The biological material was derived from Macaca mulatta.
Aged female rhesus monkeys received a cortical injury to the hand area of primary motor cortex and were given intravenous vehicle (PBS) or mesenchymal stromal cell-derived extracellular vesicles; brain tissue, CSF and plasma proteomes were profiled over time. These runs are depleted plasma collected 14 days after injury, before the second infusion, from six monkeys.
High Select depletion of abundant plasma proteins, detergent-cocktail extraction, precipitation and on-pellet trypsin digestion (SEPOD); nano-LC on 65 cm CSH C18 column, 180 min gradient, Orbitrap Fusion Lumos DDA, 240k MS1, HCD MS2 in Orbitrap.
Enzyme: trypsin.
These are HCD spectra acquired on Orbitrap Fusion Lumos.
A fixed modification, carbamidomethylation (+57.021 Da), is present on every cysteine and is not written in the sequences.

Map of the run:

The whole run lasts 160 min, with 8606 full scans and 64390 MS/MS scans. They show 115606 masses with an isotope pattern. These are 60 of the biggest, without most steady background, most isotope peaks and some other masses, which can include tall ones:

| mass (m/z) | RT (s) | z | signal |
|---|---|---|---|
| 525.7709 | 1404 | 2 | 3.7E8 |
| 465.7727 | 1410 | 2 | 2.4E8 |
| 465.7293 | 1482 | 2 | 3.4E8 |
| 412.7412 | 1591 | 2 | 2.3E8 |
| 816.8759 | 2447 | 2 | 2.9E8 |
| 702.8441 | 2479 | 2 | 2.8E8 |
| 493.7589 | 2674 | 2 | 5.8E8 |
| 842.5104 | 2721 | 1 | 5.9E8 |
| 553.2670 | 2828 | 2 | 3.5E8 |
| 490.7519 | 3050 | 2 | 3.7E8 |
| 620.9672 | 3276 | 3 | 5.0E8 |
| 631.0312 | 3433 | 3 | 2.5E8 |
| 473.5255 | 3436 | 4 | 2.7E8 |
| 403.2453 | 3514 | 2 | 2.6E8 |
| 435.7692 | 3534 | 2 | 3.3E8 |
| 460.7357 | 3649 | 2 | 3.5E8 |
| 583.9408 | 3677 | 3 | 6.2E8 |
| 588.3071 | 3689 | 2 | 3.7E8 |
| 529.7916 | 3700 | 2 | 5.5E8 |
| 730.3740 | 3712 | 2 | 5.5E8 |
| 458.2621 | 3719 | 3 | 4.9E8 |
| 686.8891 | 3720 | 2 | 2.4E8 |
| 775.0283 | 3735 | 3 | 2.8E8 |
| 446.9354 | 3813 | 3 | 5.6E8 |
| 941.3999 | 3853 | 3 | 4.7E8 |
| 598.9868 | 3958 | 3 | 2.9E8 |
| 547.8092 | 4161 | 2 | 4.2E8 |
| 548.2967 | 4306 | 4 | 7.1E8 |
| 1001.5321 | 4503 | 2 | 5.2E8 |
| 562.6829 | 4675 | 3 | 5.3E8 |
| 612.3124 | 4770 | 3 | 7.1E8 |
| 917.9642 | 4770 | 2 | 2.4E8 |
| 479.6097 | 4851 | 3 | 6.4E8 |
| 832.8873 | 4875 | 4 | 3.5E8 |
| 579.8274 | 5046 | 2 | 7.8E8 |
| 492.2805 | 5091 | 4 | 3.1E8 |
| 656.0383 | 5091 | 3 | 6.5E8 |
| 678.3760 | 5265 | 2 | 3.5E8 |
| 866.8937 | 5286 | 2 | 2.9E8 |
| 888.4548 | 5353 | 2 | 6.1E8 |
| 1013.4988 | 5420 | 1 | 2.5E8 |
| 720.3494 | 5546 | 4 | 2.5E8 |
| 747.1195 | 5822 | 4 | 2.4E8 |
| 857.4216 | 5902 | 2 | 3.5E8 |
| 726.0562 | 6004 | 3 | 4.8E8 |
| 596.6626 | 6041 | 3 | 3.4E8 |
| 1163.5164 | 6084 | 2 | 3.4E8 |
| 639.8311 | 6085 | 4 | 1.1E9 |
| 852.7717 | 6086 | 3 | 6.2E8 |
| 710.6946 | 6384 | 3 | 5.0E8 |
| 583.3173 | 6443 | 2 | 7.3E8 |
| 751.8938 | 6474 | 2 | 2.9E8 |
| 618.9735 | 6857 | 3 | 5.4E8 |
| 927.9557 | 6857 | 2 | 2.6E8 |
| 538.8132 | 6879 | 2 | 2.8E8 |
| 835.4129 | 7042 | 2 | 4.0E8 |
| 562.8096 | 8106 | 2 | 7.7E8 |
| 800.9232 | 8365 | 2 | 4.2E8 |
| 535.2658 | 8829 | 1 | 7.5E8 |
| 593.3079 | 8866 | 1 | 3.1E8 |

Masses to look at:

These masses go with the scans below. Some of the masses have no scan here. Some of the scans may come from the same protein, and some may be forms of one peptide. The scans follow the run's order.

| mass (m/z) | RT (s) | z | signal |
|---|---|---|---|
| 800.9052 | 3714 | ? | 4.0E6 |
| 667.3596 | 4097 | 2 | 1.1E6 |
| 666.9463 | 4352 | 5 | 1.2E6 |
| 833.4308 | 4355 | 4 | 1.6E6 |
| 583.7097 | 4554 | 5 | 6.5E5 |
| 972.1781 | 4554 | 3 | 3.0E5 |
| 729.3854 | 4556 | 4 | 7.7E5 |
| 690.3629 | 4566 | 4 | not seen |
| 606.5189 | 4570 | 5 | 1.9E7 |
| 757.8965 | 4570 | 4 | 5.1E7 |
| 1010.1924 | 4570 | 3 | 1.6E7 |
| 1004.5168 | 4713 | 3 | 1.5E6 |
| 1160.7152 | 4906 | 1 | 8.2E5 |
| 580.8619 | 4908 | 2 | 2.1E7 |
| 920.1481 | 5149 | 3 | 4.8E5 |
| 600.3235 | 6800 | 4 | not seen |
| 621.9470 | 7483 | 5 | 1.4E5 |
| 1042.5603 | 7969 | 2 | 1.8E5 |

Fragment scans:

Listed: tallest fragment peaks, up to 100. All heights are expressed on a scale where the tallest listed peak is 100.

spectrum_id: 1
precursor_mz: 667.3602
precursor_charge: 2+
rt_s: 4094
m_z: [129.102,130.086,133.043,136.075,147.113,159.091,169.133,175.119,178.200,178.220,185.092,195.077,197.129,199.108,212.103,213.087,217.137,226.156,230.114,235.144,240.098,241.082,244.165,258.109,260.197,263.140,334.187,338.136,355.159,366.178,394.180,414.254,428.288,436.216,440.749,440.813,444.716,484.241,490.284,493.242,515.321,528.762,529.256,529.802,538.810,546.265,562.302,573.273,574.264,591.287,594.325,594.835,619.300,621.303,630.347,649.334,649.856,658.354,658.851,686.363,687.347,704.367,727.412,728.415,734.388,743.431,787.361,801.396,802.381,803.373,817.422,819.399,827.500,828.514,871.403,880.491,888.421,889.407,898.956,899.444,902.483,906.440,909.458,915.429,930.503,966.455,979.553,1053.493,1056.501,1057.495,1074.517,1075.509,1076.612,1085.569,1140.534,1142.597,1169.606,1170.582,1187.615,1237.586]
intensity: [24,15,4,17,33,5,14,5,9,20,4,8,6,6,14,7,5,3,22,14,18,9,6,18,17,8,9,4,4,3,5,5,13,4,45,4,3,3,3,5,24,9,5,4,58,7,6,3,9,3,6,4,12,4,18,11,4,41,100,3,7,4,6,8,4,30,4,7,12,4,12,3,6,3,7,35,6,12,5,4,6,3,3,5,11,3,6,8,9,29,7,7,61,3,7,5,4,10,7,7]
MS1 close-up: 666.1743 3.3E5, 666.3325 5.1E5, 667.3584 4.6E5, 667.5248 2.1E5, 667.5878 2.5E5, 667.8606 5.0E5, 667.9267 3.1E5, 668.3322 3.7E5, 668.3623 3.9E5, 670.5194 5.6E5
Interpreted peaks:
129.10 → y1-H2O
130.09 → y1-NH3
147.11 → y1
169.13 → PV-CO internal
185.09 → SP internal
197.13 → PV internal
230.11 → a2
240.10 → b2-H2O
241.08 → b2-NH3
258.11 → b2
260.20 → y2
334.19 → PVH internal
338.14 → b3-NH3
355.16 → b3
366.18 → HLD internal
428.29 → y4
436.22 → b4-H2O
440.75 → y8++
444.72 → b8-H2O++
490.28 → y9++
493.24 → b9-H2O++
515.32 → y5
528.76 → b10-H2O++
529.26 → b10-NH3++
529.80 → y10-H2O++
538.81 → y10++
562.30 → PVHLD internal
573.27 → b5-H2O
574.26 → b5-NH3
591.29 → b5
594.33 → y11-H2O++
630.35 → y6
649.33 → PVHLDS internal
658.35 → precursor-H2O++
658.85 → precursor-NH3++
686.36 → b6-H2O
687.35 → b6-NH3
704.37 → b6
743.43 → y7
801.40 → b7-H2O
802.38 → b7-NH3
819.40 → b7
880.49 → y8
888.42 → b8-H2O
889.41 → b8-NH3
906.44 → b8
979.55 → y9
1056.50 → b10-H2O
1057.50 → b10-NH3
1074.52 → b10
1076.61 → y10
1169.61 → b11-H2O
1170.58 → b11-NH3
1187.62 → b11
Call: QEPVHLDSPAIK
P(correct): 0.99

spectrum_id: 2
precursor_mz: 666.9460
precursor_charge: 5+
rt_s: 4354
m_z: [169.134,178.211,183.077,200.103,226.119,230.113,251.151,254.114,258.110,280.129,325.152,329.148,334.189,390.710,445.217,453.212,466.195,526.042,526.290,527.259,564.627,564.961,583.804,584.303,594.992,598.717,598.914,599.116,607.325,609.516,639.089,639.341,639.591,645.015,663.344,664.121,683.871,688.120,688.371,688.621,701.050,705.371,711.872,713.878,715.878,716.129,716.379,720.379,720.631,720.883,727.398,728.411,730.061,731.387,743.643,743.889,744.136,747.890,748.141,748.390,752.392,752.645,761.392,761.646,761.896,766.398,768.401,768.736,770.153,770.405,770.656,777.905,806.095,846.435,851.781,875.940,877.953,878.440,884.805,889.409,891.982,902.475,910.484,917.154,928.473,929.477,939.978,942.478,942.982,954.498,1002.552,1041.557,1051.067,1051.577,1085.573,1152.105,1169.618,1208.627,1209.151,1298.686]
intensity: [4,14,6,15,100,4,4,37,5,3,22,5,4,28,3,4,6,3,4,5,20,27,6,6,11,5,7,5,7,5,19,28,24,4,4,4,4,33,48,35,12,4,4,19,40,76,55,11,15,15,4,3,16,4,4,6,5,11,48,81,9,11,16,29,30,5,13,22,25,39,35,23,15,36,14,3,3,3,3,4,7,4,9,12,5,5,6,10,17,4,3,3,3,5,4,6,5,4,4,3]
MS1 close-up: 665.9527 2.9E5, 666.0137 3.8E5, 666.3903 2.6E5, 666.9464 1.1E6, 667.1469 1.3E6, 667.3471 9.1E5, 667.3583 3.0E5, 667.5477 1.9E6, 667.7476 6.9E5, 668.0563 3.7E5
Interpreted peaks:
226.12 → a3
254.11 → b3
325.15 → b4
329.15 → AQE internal
334.19 → PVH internal
390.71 → y6++
453.21 → b5
527.26 → y9++
564.63 → y14+++
564.96 → y14+++ iso1
583.80 → y10++
584.30 → y10++ iso1
607.33 → y15+++
645.02 → y16+++
663.34 → precursor-H2O^5
701.05 → y18+++
705.37 → y12-NH3++
713.88 → y12++
730.06 → y19+++
768.40 → y20+++
768.74 → y20+++ iso1
777.91 → y13++
806.10 → y21+++
846.44 → y14++
851.78 → y22+++
884.81 → y23+++
910.48 → y15++
917.15 → y24+++
1002.55 → y17++
1051.07 → y18++
1051.58 → y18++ iso1
1085.57 → y19-H2O++
1152.11 → y20++
1208.63 → y21++
Call: N[-17.0265]GVAQEPVHLDSPAIKHQFLLTGDTQGRYR
P(correct): 0.70
Runners-up: something unlisted [0.30]

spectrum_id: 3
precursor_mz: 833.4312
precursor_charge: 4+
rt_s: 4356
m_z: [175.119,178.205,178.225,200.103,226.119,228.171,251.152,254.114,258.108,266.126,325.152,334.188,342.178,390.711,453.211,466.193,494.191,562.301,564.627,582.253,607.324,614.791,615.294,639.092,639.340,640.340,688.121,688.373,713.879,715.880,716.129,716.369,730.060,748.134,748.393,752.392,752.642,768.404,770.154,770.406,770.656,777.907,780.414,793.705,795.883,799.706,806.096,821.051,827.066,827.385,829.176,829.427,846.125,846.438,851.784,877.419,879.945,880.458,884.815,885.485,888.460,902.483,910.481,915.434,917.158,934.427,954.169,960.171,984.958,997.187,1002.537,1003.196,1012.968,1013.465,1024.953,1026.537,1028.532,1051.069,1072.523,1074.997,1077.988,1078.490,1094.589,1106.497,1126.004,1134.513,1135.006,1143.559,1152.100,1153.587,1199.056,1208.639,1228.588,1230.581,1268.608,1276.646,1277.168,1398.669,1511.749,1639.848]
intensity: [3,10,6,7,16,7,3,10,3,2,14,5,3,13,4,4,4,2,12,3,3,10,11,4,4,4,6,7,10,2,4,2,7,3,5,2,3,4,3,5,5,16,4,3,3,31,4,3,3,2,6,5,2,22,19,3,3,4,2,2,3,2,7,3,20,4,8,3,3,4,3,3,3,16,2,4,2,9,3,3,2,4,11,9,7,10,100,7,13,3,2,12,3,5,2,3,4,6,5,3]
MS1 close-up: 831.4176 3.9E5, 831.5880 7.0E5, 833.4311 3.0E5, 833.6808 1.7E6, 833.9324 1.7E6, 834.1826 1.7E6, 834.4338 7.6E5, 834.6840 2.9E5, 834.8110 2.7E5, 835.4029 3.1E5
Interpreted peaks: no ion series assigned
Call: none found

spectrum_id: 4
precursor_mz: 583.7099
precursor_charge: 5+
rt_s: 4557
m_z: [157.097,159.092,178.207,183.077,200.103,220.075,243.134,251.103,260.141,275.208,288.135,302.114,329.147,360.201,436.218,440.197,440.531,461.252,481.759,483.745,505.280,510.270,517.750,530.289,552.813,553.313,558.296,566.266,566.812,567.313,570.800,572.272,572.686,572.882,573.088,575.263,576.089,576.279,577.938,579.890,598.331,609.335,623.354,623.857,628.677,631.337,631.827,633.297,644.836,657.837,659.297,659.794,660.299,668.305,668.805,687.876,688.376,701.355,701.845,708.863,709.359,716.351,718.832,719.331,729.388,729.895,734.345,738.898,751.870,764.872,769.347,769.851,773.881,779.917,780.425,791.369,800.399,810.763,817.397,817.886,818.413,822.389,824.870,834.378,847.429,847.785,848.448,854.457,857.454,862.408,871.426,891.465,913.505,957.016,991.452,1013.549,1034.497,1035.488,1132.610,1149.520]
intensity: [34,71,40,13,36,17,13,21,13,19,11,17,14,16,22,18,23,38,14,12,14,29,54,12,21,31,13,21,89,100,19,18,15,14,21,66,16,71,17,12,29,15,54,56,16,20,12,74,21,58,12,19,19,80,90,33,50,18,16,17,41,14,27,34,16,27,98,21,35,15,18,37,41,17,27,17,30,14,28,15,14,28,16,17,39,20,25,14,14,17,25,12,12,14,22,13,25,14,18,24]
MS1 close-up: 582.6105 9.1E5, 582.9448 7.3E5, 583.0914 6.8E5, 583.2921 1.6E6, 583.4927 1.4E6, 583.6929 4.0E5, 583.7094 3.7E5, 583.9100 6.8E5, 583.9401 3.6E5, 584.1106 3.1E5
Interpreted peaks:
157.10 → b2
360.20 → y3
461.25 → y4
576.28 → y5
633.30 → y6
729.39 → precursor++++
734.35 → y7
780.43 → b22+++
800.40 → b8-H2O
810.76 → y22+++
818.41 → b8
847.43 → y8
1132.61 → b21-H2O++
Call: GVAQEPVHLDSPAIKHQFLLTGDTQGR
P(correct): 0.90

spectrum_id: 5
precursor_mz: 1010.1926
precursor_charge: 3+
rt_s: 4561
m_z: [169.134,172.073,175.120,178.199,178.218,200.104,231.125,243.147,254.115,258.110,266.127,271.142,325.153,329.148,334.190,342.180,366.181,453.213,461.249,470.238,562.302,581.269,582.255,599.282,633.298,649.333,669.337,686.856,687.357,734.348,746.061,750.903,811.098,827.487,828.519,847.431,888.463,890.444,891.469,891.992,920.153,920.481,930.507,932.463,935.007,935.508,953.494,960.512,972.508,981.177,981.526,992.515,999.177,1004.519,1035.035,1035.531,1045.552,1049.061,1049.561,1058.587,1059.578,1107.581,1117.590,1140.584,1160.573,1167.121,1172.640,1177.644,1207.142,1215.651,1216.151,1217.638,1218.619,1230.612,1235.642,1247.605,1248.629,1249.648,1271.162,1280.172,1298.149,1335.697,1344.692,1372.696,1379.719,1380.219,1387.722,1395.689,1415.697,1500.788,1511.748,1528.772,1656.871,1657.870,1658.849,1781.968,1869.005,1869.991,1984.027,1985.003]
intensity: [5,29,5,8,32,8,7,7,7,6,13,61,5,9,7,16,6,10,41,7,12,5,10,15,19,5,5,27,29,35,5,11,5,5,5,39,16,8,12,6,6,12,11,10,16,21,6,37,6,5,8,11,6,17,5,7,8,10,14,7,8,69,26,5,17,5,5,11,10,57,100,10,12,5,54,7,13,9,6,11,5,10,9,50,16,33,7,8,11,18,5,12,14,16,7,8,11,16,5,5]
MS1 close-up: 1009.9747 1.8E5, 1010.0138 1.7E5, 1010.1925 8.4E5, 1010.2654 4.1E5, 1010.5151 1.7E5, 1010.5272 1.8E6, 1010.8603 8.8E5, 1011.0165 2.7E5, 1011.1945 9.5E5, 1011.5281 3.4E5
Against scan 4, this peptide measures about 114.04 Da heavier. Recurring here: that scan's y4, y6, y7 and y8. Shifted by that mass: that scan's b2 to 271.14 (b3 here), b8 to 932.46 (b9 here).
Interpreted peaks:
172.07 → b2
175.12 → y1
200.10 → AQ internal
231.13 → y4++
243.15 → a3
254.12 → b3-NH3
258.11 → QE internal
266.13 → HQ internal
271.14 → b3
325.15 → b4-NH3
329.15 → AQE internal
334.19 → PVH internal
342.18 → b4
366.18 → HLD internal
453.21 → b5-NH3
461.25 → y4
470.24 → b5
562.30 → PVHLD internal
581.27 → b6-H2O
582.26 → b6-NH3
599.28 → b6
633.30 → y6
649.33 → PVHLDS internal
686.86 → y12++
687.36 → y12++ iso1
734.35 → y7
750.90 → y13++
847.43 → y8
888.46 → b17-H2O++
920.15 → y25+++
920.48 → y25+++ iso1
932.46 → b9
935.01 → y17++
935.51 → y17++ iso1
960.51 → y9
992.52 → y18++
1004.52 → precursor-NH3+++
1035.04 → b19++
1035.53 → b19++ iso1
1045.55 → b10
1049.06 → y19++
1049.56 → y19++ iso1
1107.58 → y10
1117.59 → y20++
1160.57 → b11
1167.12 → y21++
1207.14 → y22-NH3++
1215.65 → y22++
1216.15 → y22++ iso1
1217.64 → y11-H2O
1218.62 → y11-NH3
1235.64 → y11
1247.61 → b12
1271.16 → y23-H2O++
1280.17 → y23++
1335.70 → y24-NH3++
1372.70 → y12
1379.72 → y25++
1380.22 → y25++ iso1
1415.70 → b14
1500.79 → y13
1511.75 → b15-NH3
1528.77 → b15
1656.87 → b16
1657.87 → b16 iso1
1781.97 → y16
1869.01 → y17
1984.03 → y18
Call: NGVAQEPVHLDSPAIKHQFLLTGDTQGR
P(correct): 0.99

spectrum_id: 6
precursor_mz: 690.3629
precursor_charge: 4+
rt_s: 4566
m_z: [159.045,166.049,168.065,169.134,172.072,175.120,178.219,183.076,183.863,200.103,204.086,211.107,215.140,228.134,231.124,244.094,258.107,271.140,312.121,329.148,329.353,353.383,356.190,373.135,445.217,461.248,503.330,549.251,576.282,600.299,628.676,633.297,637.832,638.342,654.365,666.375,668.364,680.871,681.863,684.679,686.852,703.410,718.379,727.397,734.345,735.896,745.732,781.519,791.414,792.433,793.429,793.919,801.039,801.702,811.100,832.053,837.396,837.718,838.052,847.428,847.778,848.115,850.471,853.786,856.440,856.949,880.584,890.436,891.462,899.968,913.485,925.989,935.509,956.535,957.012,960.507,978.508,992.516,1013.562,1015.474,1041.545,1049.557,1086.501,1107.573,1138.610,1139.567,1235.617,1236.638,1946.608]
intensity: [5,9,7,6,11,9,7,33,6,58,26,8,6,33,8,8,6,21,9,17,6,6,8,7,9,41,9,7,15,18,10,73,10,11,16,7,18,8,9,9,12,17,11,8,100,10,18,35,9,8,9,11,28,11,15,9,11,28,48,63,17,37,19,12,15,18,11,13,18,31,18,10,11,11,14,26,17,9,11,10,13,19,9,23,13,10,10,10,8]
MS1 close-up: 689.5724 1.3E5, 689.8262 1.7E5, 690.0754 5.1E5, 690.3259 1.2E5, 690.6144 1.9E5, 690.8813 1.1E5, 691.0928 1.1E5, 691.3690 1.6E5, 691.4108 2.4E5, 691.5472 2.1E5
Compared with scan 4, the neutral mass is about 156.09 Da lighter. Shared peaks include scan 4's y4, y5, y6, y7 and y8.
Interpreted peaks:
175.12 → y1
183.08 → b2-NH3
200.10 → b2
231.12 → y4++
312.12 → b3-NH3
329.15 → b3
461.25 → y4
576.28 → y5
633.30 → y6
686.85 → y12++
734.35 → y7
847.43 → y8
853.79 → y23+++
890.44 → b8
891.46 → b16-NH3++
899.97 → b16++
925.99 → y17-H2O++
960.51 → y9
992.52 → y18++
1107.57 → y10
Call: AQEPVHLDSPAIKHQFLLTGDTQGR
P(correct): 0.99

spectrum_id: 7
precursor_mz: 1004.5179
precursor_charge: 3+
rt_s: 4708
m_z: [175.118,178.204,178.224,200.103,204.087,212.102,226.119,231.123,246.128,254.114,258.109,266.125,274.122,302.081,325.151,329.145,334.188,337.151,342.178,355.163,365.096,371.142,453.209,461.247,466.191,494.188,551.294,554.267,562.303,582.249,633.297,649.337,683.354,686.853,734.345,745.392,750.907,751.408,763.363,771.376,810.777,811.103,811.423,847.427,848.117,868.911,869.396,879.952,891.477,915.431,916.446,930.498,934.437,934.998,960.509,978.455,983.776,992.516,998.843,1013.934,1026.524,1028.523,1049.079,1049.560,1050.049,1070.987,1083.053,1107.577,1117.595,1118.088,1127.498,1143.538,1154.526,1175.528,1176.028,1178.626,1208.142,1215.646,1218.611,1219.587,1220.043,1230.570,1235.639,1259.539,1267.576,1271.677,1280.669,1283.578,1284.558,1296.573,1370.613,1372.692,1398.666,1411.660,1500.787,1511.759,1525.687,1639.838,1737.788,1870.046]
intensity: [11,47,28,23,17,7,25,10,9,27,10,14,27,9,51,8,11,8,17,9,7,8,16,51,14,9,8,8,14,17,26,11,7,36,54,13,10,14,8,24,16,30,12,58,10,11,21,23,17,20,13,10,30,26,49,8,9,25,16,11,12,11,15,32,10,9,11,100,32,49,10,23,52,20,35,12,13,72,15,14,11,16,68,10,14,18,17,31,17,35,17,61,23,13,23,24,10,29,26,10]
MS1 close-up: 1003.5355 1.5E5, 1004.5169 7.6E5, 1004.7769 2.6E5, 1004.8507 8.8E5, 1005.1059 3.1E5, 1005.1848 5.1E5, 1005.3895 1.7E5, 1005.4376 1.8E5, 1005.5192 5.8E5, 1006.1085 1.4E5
Interpreted peaks:
175.12 → y1
200.10 → AQ internal
226.12 → a3
231.12 → y4++
254.11 → b3
258.11 → QE internal
266.13 → HQ internal
325.15 → b4
329.15 → AQE internal
334.19 → PVH internal
337.15 → QEP-H2O internal
355.16 → QEP internal
453.21 → b5
461.25 → y4
562.30 → PVHLD internal
582.25 → b6
633.30 → y6
686.85 → y12++
734.35 → y7
750.91 → y13++
751.41 → y13++ iso1
811.42 → b16-H2O++
847.43 → y8
879.95 → b17-H2O++
891.48 → y16++
915.43 → b9
935.00 → y17++
960.51 → y9
992.52 → y18++
998.84 → precursor-NH3+++
1026.52 → b19++
1028.52 → b10
1049.08 → y19++
1083.05 → b20++
1107.58 → y10
1117.60 → y20++
1118.09 → y20++ iso1
1143.54 → b11
1215.65 → y22++
1218.61 → y11-NH3
1230.57 → b12
1235.64 → y11
1271.68 → y23-NH3++
1372.69 → y12
1398.67 → b14
1500.79 → y13
1511.76 → b15
1639.84 → b16
Call: N[-17.0265]GVAQEPVHLDSPAIKHQFLLTGDTQGR
P(correct): 0.45
Runners-up: NGVAQ[-17.0265]EPVHLDSPAIKHQFLLTGDTQGR [0.25]; something unlisted [0.30]
Localization is not certain.

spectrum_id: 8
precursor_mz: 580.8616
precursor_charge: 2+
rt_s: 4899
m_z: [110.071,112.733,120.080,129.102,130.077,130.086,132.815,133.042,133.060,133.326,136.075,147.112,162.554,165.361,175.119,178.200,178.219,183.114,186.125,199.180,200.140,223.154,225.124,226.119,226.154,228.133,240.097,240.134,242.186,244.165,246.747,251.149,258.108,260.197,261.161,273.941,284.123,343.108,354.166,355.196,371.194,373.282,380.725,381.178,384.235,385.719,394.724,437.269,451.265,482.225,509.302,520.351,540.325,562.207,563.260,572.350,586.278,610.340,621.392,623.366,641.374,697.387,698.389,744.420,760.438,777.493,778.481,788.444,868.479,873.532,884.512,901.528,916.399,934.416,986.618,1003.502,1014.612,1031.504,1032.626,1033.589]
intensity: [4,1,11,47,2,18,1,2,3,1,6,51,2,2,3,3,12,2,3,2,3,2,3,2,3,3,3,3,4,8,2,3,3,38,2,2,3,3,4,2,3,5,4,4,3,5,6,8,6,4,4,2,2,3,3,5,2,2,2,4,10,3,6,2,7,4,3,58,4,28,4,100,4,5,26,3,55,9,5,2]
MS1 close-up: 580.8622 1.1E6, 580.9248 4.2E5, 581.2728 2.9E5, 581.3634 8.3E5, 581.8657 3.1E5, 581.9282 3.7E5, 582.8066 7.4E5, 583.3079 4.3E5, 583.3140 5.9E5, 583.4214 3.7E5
Interpreted peaks:
120.08 → Imm-F
129.10 → y1-H2O
130.09 → y1-NH3
147.11 → y1
200.14 → a3
228.13 → b3
242.19 → y2-H2O
260.20 → y2
261.16 → FL internal
373.28 → y3
384.24 → b4
385.72 → b8-H2O++
394.72 → b8++
451.27 → b9++
520.35 → y4
540.33 → b6
572.35 → precursor-NH3++
621.39 → y5
623.37 → b7-H2O
641.37 → b7
777.49 → y7
788.44 → b8
873.53 → a9
884.51 → b9-NH3
901.53 → b9
986.62 → a10
1014.61 → b10
Call: GGLRGVTFLLK
P(correct): 0.99

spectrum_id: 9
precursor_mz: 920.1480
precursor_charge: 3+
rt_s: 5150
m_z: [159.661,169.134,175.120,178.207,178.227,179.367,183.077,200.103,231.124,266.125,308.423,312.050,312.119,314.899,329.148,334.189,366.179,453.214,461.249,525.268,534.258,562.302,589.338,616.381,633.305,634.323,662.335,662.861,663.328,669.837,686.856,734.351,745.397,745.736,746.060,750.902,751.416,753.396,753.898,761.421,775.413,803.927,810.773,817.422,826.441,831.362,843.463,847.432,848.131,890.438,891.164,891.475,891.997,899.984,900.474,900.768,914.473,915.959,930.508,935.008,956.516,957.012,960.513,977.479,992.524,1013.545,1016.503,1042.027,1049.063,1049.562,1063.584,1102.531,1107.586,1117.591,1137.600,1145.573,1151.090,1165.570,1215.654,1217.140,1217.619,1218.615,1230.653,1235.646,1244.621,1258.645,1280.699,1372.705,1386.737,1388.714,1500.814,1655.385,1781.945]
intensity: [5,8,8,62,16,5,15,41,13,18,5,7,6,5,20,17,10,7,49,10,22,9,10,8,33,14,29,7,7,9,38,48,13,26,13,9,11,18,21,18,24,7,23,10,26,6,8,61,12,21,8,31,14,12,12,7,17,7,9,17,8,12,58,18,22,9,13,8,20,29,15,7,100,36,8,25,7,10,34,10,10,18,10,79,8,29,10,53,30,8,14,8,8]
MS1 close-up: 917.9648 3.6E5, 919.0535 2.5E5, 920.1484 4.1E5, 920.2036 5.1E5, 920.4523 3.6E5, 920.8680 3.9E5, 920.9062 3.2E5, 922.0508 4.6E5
Same neutral mass as scan 6, at another charge, but 10 min later. The peaks in common include scan 6's y4++, y6, y7, y8, y9, y10, y12++ and y18++.
Interpreted peaks:
175.12 → y1
183.08 → b2-NH3
200.10 → b2
231.12 → y4++
266.13 → HQ internal
312.12 → b3-NH3
329.15 → b3
334.19 → PVH internal
366.18 → HLD internal
453.21 → HLDS internal
461.25 → y4
525.27 → b5
562.30 → PVHLD internal
633.31 → y6
662.34 → b6
686.86 → y12++
734.35 → y7
750.90 → y13++
753.40 → b14-H2O++
753.90 → b14-NH3++
775.41 → b7
810.77 → y22+++
817.42 → b15-H2O++
826.44 → b15++
847.43 → y8
890.44 → b8
891.48 → y16++
899.98 → b16++
914.47 → precursor-NH3+++
935.01 → y17++
956.52 → b17++
957.01 → b17++ iso1
960.51 → y9
977.48 → b9
992.52 → y18++
1049.06 → y19++
1049.56 → y19++ iso1
1063.58 → b19++
1107.59 → y10
1117.59 → y20++
1145.57 → b11
1215.65 → y22++
1217.62 → y11-H2O
1218.62 → y11-NH3
1230.65 → a12
1235.65 → y11
1258.65 → b12
1372.71 → y12
1386.74 → b13
1500.81 → y13
1781.95 → y16
Call: AQEPVHLDSPAIKHQFLLTGDTQGR
P(correct): 0.99

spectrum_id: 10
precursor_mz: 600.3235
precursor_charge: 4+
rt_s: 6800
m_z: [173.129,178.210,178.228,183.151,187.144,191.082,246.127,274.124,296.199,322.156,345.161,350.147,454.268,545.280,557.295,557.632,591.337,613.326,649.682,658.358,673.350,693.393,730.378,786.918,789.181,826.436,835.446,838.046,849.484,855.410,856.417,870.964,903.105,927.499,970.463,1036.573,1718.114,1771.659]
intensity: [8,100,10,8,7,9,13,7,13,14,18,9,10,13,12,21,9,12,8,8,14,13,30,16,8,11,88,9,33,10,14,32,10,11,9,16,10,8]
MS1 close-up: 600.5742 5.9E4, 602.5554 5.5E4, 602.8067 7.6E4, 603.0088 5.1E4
Interpreted peaks:
173.13 → a2
296.20 → b3-H2O
345.16 → LAC internal
454.27 → PLSGV internal
545.28 → b5
557.30 → y14+++
557.63 → y14+++ iso1
658.36 → b6
673.35 → y5-H2O
730.38 → y12++
786.92 → y13++
826.44 → b8
835.45 → y14++
870.96 → y15++
927.50 → y16++
Call: VTLACLAPLSGVHFQLW[+15.9949]RGEK
P(correct): 0.35
Runners-up: something unlisted [0.65]

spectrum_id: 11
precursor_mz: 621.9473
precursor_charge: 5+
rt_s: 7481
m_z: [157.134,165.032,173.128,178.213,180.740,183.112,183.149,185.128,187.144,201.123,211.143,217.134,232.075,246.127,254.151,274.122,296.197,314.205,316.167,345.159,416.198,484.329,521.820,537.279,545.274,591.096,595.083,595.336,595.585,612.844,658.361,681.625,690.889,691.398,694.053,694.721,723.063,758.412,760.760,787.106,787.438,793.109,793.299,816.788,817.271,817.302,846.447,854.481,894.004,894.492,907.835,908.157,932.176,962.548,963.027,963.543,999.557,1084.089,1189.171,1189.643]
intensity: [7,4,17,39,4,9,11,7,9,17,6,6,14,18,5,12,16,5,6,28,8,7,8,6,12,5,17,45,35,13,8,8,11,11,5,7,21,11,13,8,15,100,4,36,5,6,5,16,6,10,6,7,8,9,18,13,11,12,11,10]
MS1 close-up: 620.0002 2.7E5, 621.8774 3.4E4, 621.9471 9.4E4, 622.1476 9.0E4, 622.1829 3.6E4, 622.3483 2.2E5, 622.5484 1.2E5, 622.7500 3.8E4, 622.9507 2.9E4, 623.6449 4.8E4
Interpreted peaks:
157.13 → LA-CO internal
173.13 → a2
183.11 → b2-H2O
183.15 → PL-CO internal
185.13 → LA internal
201.12 → b2
211.14 → PL internal
232.08 → AC internal
246.13 → CL-CO internal
274.12 → CL internal
296.20 → b3-H2O
314.21 → b3
316.17 → LW[+15.9949] internal
345.16 → LAC internal
416.20 → ACLA internal
484.33 → y4
545.27 → b5
658.36 → b6
690.89 → y11-H2O++
694.05 → y17+++
723.06 → y18+++
760.76 → y19+++
793.11 → y20+++
816.79 → y21+++
854.48 → b16++
894.00 → y14++
907.84 → y23+++
962.55 → y15++
1084.09 → y18++
1189.17 → y20++
Call: VTLACLAPLSGVHFQLW[+15.9949]RGEKELLVPR
P(correct): 0.60
Runners-up: something unlisted [0.40]

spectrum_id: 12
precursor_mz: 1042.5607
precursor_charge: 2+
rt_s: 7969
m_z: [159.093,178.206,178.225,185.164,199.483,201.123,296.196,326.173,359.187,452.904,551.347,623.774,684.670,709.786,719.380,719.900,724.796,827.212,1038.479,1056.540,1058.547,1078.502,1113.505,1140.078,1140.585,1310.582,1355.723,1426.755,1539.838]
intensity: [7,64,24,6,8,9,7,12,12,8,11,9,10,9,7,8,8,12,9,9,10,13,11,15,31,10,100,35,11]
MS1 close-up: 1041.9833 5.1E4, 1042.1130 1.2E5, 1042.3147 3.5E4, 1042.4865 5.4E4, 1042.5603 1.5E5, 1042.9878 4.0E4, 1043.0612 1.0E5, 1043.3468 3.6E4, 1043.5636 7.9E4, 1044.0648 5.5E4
Interpreted peaks:
159.09 → Imm-W
201.12 → b2
296.20 → b3-H2O
1058.55 → y8
1355.72 → y11
1426.76 → y12
1539.84 → y13
Call: VTLACLAPLSGVHFQLW[+15.9949]R
P(correct): 0.35
Runners-up: something unlisted [0.65]

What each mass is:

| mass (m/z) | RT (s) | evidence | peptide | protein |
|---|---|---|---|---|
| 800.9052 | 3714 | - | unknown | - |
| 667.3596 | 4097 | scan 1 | QEPVHLDSPAIK | A1BG |
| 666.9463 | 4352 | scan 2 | N[-17.0265]GVAQEPVHLDSPAIKHQFLLTGDTQGRYR (uncertain) | A1BG, if the peptide is right |
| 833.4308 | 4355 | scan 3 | unknown | - |
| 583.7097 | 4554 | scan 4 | GVAQEPVHLDSPAIKHQFLLTGDTQGR | A1BG |
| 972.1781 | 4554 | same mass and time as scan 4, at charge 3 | GVAQEPVHLDSPAIKHQFLLTGDTQGR | A1BG |
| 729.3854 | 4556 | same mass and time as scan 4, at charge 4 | GVAQEPVHLDSPAIKHQFLLTGDTQGR | A1BG |
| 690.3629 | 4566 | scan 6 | AQEPVHLDSPAIKHQFLLTGDTQGR | A1BG |
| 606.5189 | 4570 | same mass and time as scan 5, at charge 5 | NGVAQEPVHLDSPAIKHQFLLTGDTQGR | A1BG |
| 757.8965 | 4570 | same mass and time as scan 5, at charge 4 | NGVAQEPVHLDSPAIKHQFLLTGDTQGR | A1BG |
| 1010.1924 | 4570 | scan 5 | NGVAQEPVHLDSPAIKHQFLLTGDTQGR | A1BG |
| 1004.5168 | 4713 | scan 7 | N[-17.0265]GVAQEPVHLDSPAIKHQFLLTGDTQGR (only a guess) | A1BG, if the peptide is right |
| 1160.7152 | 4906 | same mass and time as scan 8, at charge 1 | GGLRGVTFLLK | A1BG |
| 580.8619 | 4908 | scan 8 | GGLRGVTFLLK | A1BG |
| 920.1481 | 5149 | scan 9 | AQEPVHLDSPAIKHQFLLTGDTQGR | A1BG |
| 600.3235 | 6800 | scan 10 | VTLACLAPLSGVHFQLW[+15.9949]RGEK (only a guess) | A1BG, if the peptide is right |
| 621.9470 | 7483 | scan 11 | VTLACLAPLSGVHFQLW[+15.9949]RGEKELLVPR (uncertain) | A1BG, if the peptide is right |
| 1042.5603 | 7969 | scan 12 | VTLACLAPLSGVHFQLW[+15.9949]R (only a guess) | A1BG, if the peptide is right |

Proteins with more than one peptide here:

- Scans 1, 4, 5, 6, 8 and 9: 5 peptides of Alpha-1-B glycoprotein (A1BG, F7FJQ0). These scans cover residues 111-138 and 189-199 of its 549 residues. Scans 2, 7, 10, 11 and 12 may belong here too.